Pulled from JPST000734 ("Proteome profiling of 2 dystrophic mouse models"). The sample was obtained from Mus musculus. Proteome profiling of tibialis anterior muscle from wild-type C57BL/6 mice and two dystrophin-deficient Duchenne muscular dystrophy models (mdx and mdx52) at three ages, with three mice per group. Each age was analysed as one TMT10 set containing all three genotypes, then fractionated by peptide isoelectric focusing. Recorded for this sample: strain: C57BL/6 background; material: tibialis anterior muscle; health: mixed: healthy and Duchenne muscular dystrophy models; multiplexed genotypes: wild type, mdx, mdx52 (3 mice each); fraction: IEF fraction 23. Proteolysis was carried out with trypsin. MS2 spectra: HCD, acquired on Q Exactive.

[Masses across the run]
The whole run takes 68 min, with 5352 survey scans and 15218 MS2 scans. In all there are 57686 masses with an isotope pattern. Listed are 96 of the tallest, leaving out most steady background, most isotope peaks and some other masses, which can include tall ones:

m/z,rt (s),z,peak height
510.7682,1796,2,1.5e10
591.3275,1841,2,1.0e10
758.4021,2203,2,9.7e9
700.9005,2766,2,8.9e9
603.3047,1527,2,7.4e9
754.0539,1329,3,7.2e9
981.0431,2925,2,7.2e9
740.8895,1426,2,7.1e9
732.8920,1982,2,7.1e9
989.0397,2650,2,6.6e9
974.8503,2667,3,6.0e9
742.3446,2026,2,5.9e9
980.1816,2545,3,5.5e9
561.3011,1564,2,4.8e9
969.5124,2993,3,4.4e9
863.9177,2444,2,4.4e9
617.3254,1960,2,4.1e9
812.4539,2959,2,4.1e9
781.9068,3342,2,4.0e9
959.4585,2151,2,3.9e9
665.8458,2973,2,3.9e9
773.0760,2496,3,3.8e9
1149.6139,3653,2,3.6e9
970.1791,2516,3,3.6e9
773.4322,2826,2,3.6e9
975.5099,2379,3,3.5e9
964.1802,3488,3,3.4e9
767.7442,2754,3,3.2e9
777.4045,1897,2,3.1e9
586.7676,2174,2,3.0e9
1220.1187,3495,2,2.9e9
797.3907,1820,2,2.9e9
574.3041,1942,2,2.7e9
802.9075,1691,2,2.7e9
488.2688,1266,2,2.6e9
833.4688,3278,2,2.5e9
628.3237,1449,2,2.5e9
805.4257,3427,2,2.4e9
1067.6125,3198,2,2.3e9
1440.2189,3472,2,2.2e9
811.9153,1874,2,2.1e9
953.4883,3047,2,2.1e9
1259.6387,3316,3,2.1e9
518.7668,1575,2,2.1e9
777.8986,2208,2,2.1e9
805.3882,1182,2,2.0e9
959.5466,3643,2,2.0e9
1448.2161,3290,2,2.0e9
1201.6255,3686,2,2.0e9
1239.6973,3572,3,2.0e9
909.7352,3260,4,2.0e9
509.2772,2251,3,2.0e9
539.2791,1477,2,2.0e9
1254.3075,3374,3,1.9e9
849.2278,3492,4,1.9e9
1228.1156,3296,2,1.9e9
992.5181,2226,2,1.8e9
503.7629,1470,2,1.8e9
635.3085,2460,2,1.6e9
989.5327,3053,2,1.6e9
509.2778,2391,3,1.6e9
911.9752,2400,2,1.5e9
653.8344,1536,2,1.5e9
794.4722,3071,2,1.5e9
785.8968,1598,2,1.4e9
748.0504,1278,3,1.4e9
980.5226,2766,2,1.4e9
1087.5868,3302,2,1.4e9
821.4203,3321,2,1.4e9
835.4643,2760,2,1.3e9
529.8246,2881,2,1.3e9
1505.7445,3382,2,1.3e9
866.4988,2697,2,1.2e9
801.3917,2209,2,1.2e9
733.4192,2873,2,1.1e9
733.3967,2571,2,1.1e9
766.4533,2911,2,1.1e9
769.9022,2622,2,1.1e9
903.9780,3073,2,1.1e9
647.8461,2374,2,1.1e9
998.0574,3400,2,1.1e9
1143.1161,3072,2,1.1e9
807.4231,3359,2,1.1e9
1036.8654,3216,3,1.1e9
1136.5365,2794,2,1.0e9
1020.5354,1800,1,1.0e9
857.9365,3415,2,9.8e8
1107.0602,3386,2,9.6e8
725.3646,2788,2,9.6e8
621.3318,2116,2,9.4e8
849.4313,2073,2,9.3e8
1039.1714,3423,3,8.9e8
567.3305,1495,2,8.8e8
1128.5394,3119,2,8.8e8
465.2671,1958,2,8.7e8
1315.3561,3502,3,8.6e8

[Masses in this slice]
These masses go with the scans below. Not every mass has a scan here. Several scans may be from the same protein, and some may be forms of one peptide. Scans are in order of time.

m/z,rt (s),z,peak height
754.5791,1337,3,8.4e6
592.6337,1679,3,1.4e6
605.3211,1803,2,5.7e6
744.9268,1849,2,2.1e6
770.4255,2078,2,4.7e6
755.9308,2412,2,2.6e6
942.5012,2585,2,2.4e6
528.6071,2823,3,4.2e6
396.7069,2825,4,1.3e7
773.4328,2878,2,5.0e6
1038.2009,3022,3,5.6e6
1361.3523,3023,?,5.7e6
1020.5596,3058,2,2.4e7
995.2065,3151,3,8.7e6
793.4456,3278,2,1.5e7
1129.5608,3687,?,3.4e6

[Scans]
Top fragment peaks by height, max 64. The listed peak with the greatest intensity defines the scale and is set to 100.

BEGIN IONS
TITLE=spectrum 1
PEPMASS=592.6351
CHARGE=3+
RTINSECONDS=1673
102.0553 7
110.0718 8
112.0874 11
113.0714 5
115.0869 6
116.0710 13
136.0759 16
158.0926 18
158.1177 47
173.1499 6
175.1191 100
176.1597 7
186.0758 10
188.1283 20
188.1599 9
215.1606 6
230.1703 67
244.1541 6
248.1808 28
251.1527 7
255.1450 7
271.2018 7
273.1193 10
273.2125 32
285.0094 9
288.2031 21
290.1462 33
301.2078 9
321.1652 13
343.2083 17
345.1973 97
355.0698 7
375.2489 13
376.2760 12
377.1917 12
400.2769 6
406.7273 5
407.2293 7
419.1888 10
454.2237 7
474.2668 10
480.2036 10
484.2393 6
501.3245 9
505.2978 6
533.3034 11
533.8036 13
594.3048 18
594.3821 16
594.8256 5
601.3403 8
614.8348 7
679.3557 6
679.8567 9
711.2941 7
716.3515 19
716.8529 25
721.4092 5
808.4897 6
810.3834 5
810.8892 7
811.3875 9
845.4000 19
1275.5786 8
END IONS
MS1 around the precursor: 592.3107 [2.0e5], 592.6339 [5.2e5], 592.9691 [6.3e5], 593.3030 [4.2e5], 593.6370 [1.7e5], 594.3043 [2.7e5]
Peak assignments: 102.0553 (E immonium) | 112.0874 (R-NH3 immonium) | 136.0759 (Y immonium) | 158.0926 (y1-NH3) | 175.1191 (y1) | 230.1703 (whole tag) | 273.1193 (y2-NH3) | 290.1462 (y2) | 345.1973 (b1) | 419.1888 (y3) | 533.3034 (b5²⁺) | 533.8036 (b5²⁺ 13C) | 614.8348 (b6²⁺) | 679.3557 (b7²⁺) | 679.8567 (b7²⁺ 13C) | 711.2941 (y5) | 716.3515 (y9²⁺) | 716.8529 (y9²⁺ 13C) | 721.4092 (internal YK[+229.1629]AE)
Peptide matches:
#1 [+229.1629]-N[+0.9840]YK[+229.1629]AEYEEDR, probability 99%
Protein: Nebulin (Neb, A0A571BF58)

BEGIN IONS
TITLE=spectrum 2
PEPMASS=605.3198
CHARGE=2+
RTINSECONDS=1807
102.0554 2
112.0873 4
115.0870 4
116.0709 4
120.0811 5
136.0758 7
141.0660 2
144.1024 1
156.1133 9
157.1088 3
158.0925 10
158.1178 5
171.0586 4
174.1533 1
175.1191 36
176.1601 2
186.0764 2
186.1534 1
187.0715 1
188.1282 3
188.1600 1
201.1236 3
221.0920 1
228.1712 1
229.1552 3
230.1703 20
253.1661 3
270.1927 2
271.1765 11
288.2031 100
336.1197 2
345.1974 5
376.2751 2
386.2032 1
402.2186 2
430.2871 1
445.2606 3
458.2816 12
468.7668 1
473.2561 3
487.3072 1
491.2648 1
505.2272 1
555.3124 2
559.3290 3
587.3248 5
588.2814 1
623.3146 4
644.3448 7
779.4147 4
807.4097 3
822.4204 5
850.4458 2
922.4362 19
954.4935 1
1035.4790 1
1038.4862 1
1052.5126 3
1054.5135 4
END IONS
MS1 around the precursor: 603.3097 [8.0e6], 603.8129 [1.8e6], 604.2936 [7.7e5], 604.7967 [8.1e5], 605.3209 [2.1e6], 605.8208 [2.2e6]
Peak assignments: 102.0554 (E immonium) | 112.0873 (R-NH3 immonium) | 136.0758 (Y immonium) | 157.1088 (y1-H2O) | 158.0925 (y1-NH3) | 175.1191 (y1) | 187.0715 (internal EG) | 221.0920 (internal GY) | 230.1703 (whole tag) | 270.1927 (y2-H2O) | 271.1765 (y2-NH3) | 288.2031 (y2) | 336.1197 (internal GYD) | 386.2032 (y3-NH3) | 430.2871 (a1) | 458.2816 (b1) | 559.3290 (a2) | 587.3248 (b2) | 623.3146 (y5) | 644.3448 (b3) | 779.4147 (a4) | 807.4097 (b4) | 922.4362 (b5)
Peptide matches:
#1 [+229.1629]-K[+100.0160]EGYDLR, probability 90%
Protein: Nebulin (Neb, A0A571BF58)

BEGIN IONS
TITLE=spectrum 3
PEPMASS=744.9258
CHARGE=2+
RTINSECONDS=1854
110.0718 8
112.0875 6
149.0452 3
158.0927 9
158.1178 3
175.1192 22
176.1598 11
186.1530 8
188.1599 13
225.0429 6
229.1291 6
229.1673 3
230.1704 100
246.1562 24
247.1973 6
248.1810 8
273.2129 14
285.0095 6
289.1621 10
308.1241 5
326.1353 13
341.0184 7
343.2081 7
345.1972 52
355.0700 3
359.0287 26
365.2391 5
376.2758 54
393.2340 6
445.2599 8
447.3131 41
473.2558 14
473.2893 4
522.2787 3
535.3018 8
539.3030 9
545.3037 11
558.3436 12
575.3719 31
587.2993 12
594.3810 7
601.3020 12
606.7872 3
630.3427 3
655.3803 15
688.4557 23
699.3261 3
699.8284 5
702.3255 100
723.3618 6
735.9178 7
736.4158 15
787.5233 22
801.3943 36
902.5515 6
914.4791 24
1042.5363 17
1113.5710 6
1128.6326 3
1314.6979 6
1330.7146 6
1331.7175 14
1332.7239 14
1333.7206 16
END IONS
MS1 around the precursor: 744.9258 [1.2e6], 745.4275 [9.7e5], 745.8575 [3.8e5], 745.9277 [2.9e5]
Peak assignments: 230.1704 (whole tag) | 345.1972 (b1) | 376.2758 (y1) | 445.2599 (a2) | 447.3131 (y2) | 473.2558 (b2) | 558.3436 (y3-NH3) | 575.3719 (y3) | 587.2993 (b3) | 688.4557 (y4) | 702.3255 (b4) | 735.9178 (precursor-H2O²⁺) | 736.4158 (precursor-NH3²⁺) | 787.5233 (y5) | 801.3943 (b5) | 902.5515 (y6) | 914.4791 (b6) | 1042.5363 (b7) | 1113.5710 (b8)
Peptide matches:
#1 [+229.1629]-DQNDVIQAK[+229.1629], probability 99%
Protein: Nebulin (Neb, A0A571BF58)

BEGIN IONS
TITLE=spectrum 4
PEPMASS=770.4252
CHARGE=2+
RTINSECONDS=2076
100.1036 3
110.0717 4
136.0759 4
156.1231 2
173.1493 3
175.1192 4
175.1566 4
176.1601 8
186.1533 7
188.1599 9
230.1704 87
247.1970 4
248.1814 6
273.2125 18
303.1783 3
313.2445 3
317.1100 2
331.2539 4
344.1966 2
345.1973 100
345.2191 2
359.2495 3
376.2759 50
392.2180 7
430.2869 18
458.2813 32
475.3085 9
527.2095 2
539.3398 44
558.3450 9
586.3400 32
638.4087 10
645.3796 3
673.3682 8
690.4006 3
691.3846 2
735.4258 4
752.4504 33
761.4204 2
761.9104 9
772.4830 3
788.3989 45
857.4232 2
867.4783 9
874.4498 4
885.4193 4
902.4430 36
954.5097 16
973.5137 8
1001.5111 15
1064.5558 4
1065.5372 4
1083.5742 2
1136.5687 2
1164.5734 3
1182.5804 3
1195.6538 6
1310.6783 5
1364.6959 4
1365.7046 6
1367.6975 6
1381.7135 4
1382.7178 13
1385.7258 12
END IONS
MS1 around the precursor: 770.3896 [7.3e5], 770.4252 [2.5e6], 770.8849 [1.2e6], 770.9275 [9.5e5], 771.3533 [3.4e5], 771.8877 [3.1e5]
Peak assignments: 136.0759 (Y immonium) | 230.1704 (whole tag) | 317.1100 (internal SDN) | 345.1973 (b1) | 359.2495 (y1-NH3) | 376.2759 (y1) | 430.2869 (a2) | 458.2813 (b2) | 539.3398 (y2) | 558.3450 (a3) | 586.3400 (b3) | 638.4087 (y3) | 645.3796 (a4) | 673.3682 (b4) | 735.4258 (y4-NH3) | 752.4504 (y4) | 761.4204 (precursor-H2O²⁺) | 761.9104 (precursor-NH3²⁺) | 788.3989 (b5) | 867.4783 (y5) | 874.4498 (a6) | 885.4193 (b6-NH3) | 902.4430 (b6) | 954.5097 (y6) | 973.5137 (a7) | 1001.5111 (b7) | 1064.5558 (y7-H2O) | 1065.5372 (y7-NH3) | 1164.5734 (b8) | 1195.6538 (y8)
Peptide matches:
#1 [+229.1629]-DLQSDNVYK[+229.1629], probability 99%
Protein: Nebulin (Neb, A0A571BF58)

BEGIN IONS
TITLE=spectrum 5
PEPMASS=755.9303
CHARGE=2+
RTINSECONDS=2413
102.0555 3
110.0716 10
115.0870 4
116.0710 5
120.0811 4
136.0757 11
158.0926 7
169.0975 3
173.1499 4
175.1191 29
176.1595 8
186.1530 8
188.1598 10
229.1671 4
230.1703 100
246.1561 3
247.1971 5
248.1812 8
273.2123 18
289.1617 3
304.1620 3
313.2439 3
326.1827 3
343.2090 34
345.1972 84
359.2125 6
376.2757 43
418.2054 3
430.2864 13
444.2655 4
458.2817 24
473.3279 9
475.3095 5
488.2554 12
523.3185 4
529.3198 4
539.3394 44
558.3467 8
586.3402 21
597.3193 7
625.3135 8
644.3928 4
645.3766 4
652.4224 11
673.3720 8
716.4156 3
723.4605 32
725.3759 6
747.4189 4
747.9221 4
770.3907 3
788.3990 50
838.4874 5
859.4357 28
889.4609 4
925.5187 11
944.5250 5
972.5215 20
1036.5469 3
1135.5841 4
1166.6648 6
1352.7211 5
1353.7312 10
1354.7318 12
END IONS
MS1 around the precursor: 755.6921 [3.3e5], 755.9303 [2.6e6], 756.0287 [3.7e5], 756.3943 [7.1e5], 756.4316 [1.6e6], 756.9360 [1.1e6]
Peak assignments: 136.0757 (Y immonium) | 230.1703 (whole tag) | 345.1972 (b1) | 376.2757 (y1) | 430.2864 (a2) | 458.2817 (b2) | 539.3394 (y2) | 558.3467 (a3) | 586.3402 (b3) | 645.3766 (a4) | 652.4224 (y3) | 673.3720 (b4) | 723.4605 (y4) | 747.4189 (precursor-NH3²⁺) | 747.9221 (precursor-NH3²⁺ 13C) | 770.3907 (b5-H2O) | 788.3990 (b5) | 838.4874 (y5) | 859.4357 (b6) | 925.5187 (y6) | 944.5250 (a7) | 972.5215 (b7) | 1036.5469 (y7-NH3) | 1135.5841 (b8) | 1166.6648 (y8)
Peptide matches:
#1 [+229.1629]-DLQSDAIYK[+229.1629], probability 99%
Protein: Nebulin (Neb, A0A571BF58)

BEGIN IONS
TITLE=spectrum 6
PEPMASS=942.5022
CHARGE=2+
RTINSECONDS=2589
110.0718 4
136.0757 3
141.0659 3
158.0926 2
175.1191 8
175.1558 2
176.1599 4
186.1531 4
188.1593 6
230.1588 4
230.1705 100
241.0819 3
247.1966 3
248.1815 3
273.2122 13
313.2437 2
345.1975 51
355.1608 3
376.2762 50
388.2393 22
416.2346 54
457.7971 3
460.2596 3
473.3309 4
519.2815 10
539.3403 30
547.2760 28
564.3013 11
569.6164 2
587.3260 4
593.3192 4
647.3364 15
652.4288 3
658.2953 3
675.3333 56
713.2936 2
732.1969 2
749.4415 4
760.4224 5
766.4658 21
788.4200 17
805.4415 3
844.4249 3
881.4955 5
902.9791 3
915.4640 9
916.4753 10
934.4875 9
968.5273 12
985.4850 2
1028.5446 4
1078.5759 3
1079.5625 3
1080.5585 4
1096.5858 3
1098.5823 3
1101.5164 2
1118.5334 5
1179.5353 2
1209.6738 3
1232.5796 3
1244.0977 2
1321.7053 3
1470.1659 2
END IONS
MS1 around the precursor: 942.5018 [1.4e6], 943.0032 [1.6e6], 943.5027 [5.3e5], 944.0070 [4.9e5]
Peak assignments: 136.0757 (Y immonium) | 230.1705 (whole tag) | 345.1975 (b1) | 376.2762 (y1) | 388.2393 (a2) | 416.2346 (b2) | 519.2815 (a3) | 539.3403 (y2) | 547.2760 (b3) | 647.3364 (a4) | 652.4288 (y3) | 675.3333 (b4) | 749.4415 (y4-NH3) | 760.4224 (a5) | 766.4658 (y4) | 788.4200 (b5) | 881.4955 (y5) | 916.4753 (b6) | 968.5273 (y6) | 1078.5759 (y7-H2O) | 1079.5625 (y7-NH3) | 1096.5858 (y7) | 1101.5164 (b8-NH3) | 1118.5334 (b8) | 1209.6738 (y8) | 1232.5796 (b9)
Peptide matches:
#1 [+229.1629]-N[+0.9840]AMQIQSDNLYK[+229.1629], probability 99%
Protein: Nebulin (Neb, A0A571BF58)

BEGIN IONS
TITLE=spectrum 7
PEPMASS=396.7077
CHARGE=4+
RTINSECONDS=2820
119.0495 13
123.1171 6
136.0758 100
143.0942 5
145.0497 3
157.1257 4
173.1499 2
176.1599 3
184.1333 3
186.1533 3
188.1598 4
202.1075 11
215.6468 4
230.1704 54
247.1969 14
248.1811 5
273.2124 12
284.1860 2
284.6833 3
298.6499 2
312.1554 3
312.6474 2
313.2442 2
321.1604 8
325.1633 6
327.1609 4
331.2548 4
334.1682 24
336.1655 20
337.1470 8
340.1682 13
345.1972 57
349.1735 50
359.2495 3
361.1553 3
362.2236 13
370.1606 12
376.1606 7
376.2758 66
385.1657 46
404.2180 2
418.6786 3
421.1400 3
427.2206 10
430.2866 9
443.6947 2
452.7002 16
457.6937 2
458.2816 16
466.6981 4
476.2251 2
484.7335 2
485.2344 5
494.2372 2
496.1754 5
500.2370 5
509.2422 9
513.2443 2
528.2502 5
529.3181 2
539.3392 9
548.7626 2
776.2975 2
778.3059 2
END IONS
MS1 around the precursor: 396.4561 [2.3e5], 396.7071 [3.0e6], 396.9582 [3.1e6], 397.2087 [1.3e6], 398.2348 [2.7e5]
Peak assignments: 136.0758 (Y immonium) | 230.1704 (whole tag) | 345.1972 (b1) | 359.2495 (y1-NH3) | 376.2758 (y1) | 430.2866 (a2) | 458.2816 (b2) | 476.2251 (y5-NH3²⁺) | 484.7335 (y5²⁺) | 528.2502 (y6²⁺) | 529.3181 (b3) | 539.3392 (y2)
Peptide matches:
#1 [+229.1629]-DIASDYLYK[+229.1629] plus a calcium ion in place of two protons (+37.947 Da), site not determined, probability 90%
Protein: Nebulin (Neb, A0A571BF58)

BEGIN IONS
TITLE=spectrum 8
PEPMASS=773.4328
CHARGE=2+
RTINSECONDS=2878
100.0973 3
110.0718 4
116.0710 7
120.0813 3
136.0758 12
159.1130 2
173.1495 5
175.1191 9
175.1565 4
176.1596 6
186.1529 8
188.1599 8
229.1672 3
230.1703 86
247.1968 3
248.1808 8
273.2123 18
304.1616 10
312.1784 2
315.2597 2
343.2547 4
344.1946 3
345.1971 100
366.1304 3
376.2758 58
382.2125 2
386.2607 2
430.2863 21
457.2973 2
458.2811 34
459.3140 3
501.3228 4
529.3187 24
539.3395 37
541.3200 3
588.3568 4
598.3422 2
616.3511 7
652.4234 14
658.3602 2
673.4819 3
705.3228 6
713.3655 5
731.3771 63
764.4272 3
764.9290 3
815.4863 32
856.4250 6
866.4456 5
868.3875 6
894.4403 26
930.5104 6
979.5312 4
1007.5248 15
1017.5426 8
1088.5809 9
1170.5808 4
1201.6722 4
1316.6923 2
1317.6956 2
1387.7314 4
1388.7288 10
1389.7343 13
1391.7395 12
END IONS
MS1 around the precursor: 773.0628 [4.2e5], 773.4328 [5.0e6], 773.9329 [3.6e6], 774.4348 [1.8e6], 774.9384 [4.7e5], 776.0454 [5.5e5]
Compared with scan 7, the neutral mass is about 37.95 Da lighter. Recurring here: that scan's b1, b2, b3, y1 and y2.
Peak assignments: 136.0758 (Y immonium) | 230.1703 (whole tag) | 345.1971 (b1) | 366.1304 (internal SDY) | 376.2758 (y1) | 430.2863 (a2) | 458.2811 (b2) | 501.3228 (a3) | 529.3187 (b3) | 539.3395 (y2) | 588.3568 (a4) | 598.3422 (b4-H2O) | 616.3511 (b4) | 652.4234 (y3) | 713.3655 (b5-H2O) | 731.3771 (b5) | 764.4272 (precursor-H2O²⁺) | 764.9290 (precursor-H2O²⁺ 13C) | 815.4863 (y4) | 866.4456 (a6) | 894.4403 (b6) | 930.5104 (y5) | 979.5312 (a7) | 1007.5248 (b7) | 1017.5426 (y6) | 1088.5809 (y7) | 1170.5808 (b8) | 1201.6722 (y8)
Peptide matches:
#1 [+229.1629]-DIASDYLYK[+229.1629], probability 99%
Protein: Nebulin (Neb, A0A571BF58)

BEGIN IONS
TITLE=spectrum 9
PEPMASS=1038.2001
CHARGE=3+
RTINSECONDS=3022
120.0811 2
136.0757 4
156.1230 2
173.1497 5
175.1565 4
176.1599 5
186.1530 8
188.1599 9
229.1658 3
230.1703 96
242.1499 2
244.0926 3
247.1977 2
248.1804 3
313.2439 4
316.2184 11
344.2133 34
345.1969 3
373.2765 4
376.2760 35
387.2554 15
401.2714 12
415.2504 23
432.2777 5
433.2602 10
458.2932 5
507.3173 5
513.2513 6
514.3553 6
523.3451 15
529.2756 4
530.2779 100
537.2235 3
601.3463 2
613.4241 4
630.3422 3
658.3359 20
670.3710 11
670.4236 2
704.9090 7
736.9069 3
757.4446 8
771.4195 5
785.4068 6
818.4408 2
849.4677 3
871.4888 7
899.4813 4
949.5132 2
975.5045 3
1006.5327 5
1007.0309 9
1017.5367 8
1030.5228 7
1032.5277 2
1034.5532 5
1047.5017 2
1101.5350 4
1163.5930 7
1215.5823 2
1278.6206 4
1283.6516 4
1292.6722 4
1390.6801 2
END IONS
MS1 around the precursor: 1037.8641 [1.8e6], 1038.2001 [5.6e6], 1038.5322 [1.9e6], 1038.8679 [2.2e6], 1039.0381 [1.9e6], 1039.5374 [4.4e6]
Peak assignments: 120.0811 (F immonium) | 136.0757 (Y immonium) | 230.1703 (whole tag) | 242.1499 (internal QI) | 244.0926 (internal N[+0.9840]Q) | 316.2184 (a1) | 344.2133 (b1) | 376.2760 (y1) | 387.2554 (a2) | 415.2504 (b2) | 513.2513 (b3-NH3) | 523.3451 (y2) | 530.2779 (b3) | 630.3422 (a4) | 658.3359 (b4) | 757.4446 (y4) | 771.4195 (b5) | 818.4408 (y9²⁺) | 871.4888 (y5) | 899.4813 (b6) | 949.5132 (y11²⁺) | 975.5045 (b13²⁺) | 1006.5327 (y12²⁺) | 1007.0309 (y12²⁺ 13C) | 1032.5277 (precursor-NH3³⁺) | 1034.5532 (y6) | 1101.5350 (b8) | 1163.5930 (y7) | 1215.5823 (b9) | 1278.6206 (y8) | 1283.6516 (y17-NH3²⁺)
Peptide matches:
#1 [+229.1629]-NAN[+0.9840]QIQSDNVYK[+229.1629]DEYNSFFK[+229.1629], probability 99%
Protein: Nebulin (Neb, A0A571BF58)

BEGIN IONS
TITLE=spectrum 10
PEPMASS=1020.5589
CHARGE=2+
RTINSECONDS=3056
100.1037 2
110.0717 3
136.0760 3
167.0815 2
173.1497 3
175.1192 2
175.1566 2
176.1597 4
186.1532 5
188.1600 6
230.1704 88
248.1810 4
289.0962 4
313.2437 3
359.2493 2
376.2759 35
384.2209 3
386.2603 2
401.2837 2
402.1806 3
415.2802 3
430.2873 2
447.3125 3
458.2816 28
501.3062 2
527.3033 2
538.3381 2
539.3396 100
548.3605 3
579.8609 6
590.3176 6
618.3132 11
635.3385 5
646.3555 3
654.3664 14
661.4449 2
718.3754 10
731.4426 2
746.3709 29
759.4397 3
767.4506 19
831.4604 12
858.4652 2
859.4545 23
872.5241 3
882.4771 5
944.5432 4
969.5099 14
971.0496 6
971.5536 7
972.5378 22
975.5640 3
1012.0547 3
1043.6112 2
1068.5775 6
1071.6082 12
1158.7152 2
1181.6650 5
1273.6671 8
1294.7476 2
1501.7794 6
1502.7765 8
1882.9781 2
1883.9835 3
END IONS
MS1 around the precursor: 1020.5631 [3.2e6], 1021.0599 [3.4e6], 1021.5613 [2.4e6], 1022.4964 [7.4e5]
Peak assignments: 136.0760 (Y immonium) | 230.1704 (whole tag) | 289.0962 (internal C[+57.0215]Q) | 359.2493 (y1-NH3) | 376.2759 (y1) | 402.1806 (internal C[+57.0215]QI) | 430.2873 (a1) | 458.2816 (b1) | 527.3033 (b6-H2O²⁺) | 539.3396 (y2) | 590.3176 (a2) | 618.3132 (b2) | 654.3664 (y3) | 718.3754 (a3) | 746.3709 (b3) | 767.4506 (y4) | 831.4604 (a4) | 859.4545 (b4) | 882.4771 (y5) | 944.5432 (a5) | 969.5099 (y6) | 972.5378 (b5) | 1012.0547 (precursor-NH3²⁺) | 1043.6112 (a6) | 1068.5775 (y7) | 1071.6082 (b6) | 1181.6650 (y8) | 1273.6671 (b8) | 1294.7476 (y9) | 1501.7794 (b10) | 1502.7765 (b10 13C)
Peptide matches:
#1 [+229.1629]-K[+100.0160]C[+57.0215]QILVSDIDYK[+229.1629], probability 90%
Protein: Nebulin (Neb, A0A571BF58)

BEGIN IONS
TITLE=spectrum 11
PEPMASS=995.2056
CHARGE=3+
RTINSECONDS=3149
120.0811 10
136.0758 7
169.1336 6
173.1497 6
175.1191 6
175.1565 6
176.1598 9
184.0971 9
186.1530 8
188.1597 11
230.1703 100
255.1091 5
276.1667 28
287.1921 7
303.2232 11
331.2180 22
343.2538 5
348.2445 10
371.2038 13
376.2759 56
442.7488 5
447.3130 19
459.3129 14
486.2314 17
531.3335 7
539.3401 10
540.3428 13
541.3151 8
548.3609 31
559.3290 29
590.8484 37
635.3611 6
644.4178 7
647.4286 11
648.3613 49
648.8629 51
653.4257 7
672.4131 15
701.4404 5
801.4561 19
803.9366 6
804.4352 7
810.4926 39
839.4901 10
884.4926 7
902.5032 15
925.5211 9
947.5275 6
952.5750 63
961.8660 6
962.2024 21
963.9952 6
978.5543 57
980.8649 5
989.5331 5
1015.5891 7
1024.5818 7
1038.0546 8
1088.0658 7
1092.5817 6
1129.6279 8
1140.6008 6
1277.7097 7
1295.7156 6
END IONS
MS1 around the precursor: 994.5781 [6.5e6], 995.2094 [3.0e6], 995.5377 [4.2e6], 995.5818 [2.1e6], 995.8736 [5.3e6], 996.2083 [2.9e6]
Peak assignments: 120.0811 (F immonium) | 136.0758 (Y immonium) | 230.1703 (whole tag) | 303.2232 (a1) | 331.2180 (b1) | 371.2038 (internal DRV) | 376.2759 (y1) | 442.7488 (b5-H2O²⁺) | 447.3130 (y2) | 486.2314 (internal VDDR) | 531.3335 (a2) | 541.3151 (b2-H2O) | 548.3609 (y3) | 559.3290 (b2) | 590.8484 (y8²⁺) | 644.4178 (a3) | 647.4286 (y4) | 648.3613 (y9²⁺) | 648.8629 (y9²⁺ 13C) | 672.4131 (b3) | 801.4561 (b4) | 803.9366 (y12²⁺) | 804.4352 (y12²⁺ 13C) | 810.4926 (y5) | 884.4926 (b5-H2O) | 902.5032 (b5) | 925.5211 (y6) | 989.5331 (precursor-NH3³⁺) | 1015.5891 (b6) | 1024.5818 (y7) | 1129.6279 (b7) | 1277.7097 (y9-H2O) | 1295.7156 (y9)
Peptide matches:
#1 [+229.1629]-TK[+100.0160]IETLNFTPVDDRVDYVTAK[+229.1629], probability 90%
Protein: Nebulin (Neb, A0A571BF58)

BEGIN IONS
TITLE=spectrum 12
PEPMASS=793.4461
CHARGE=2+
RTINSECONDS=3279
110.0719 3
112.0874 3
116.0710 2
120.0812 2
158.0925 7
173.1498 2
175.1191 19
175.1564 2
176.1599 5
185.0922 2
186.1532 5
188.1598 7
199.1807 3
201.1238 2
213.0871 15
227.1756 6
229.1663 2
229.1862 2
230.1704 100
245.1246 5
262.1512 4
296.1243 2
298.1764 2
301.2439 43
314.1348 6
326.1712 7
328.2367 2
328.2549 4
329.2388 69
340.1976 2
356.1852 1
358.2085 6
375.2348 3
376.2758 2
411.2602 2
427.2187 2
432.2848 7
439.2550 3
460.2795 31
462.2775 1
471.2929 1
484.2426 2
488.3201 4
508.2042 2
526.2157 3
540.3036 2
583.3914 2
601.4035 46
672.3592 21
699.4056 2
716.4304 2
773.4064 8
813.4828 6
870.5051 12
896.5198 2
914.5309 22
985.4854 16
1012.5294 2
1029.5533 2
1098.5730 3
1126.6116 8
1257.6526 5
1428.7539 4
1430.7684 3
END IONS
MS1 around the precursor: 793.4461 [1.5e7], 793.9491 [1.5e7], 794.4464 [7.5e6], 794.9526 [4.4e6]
Peak assignments: 112.0874 (R-NH3 immonium) | 158.0925 (y1-NH3) | 175.1191 (y1) | 185.0922 (internal PD-CO) | 199.1807 (internal IL-CO) | 201.1238 (internal LS) | 213.0871 (internal PD) | 227.1756 (internal IL) | 230.1704 (whole tag) | 245.1246 (y2-NH3) | 262.1512 (y2) | 296.1243 (internal PDT-H2O) | 301.2439 (a1) | 314.1348 (internal PDT) | 326.1712 (internal PDI) | 329.2388 (b1) | 358.2085 (y3-NH3) | 375.2348 (y3) | 427.2187 (internal TPDI) | 432.2848 (a2) | 439.2550 (internal PDIL) | 460.2795 (b2) | 471.2929 (y4-NH3) | 488.3201 (y4) | 526.2157 (internal PDTPD) | 583.3914 (y5-H2O) | 601.4035 (y5) | 672.3592 (b4) | 699.4056 (y6-NH3) | 716.4304 (y6) | 773.4064 (b5) | 813.4828 (y7) | 896.5198 (y8-H2O) | 914.5309 (y8) | 985.4854 (b7) | 1012.5294 (y9-NH3) | 1029.5533 (y9) | 1098.5730 (b8) | 1126.6116 (y10) | 1257.6526 (y11)
Peptide matches:
#1 [+229.1629]-VMPDTPDILLSR, probability 99%
Protein: Nebulin (Neb, A0A571BF58)

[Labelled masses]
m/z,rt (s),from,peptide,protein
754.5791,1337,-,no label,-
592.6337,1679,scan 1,[+229.1629]-N[+0.9840]YK[+229.1629]AEYEEDR,Neb
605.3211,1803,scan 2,[+229.1629]-K[+100.0160]EGYDLR,Neb
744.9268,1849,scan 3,[+229.1629]-DQNDVIQAK[+229.1629],Neb
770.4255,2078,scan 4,[+229.1629]-DLQSDNVYK[+229.1629],Neb
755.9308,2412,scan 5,[+229.1629]-DLQSDAIYK[+229.1629],Neb
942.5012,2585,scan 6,[+229.1629]-N[+0.9840]AMQIQSDNLYK[+229.1629],Neb
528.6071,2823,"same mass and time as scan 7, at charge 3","[+229.1629]-DIASDYLYK[+229.1629] plus a calcium ion in place of two protons (+37.947 Da), site not determined",Neb
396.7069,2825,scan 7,"[+229.1629]-DIASDYLYK[+229.1629], carrying a calcium ion in place of two protons (+37.947 Da) at an undetermined site",Neb
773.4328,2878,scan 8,[+229.1629]-DIASDYLYK[+229.1629],Neb
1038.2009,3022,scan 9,[+229.1629]-NAN[+0.9840]QIQSDNVYK[+229.1629]DEYNSFFK[+229.1629],Neb
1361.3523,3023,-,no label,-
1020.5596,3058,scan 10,[+229.1629]-K[+100.0160]C[+57.0215]QILVSDIDYK[+229.1629],Neb
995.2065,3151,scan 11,[+229.1629]-TK[+100.0160]IETLNFTPVDDRVDYVTAK[+229.1629],Neb
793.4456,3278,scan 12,[+229.1629]-VMPDTPDILLSR,Neb
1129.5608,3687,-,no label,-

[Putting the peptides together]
- Scans 1, 2, 3, 4, 5, 6, 7, 8, 9, 10, 11 and 12: 11 peptides of Nebulin (Neb, A0A571BF58). These scans cover residues 452-461, 1421-1440, 1665-1676, 1757-1768, 2388-2396, 2643-2651, 3095-3106, 3491-3497, 4483-4491, 4587-4595 and 4873-4893 of its 7523 residues.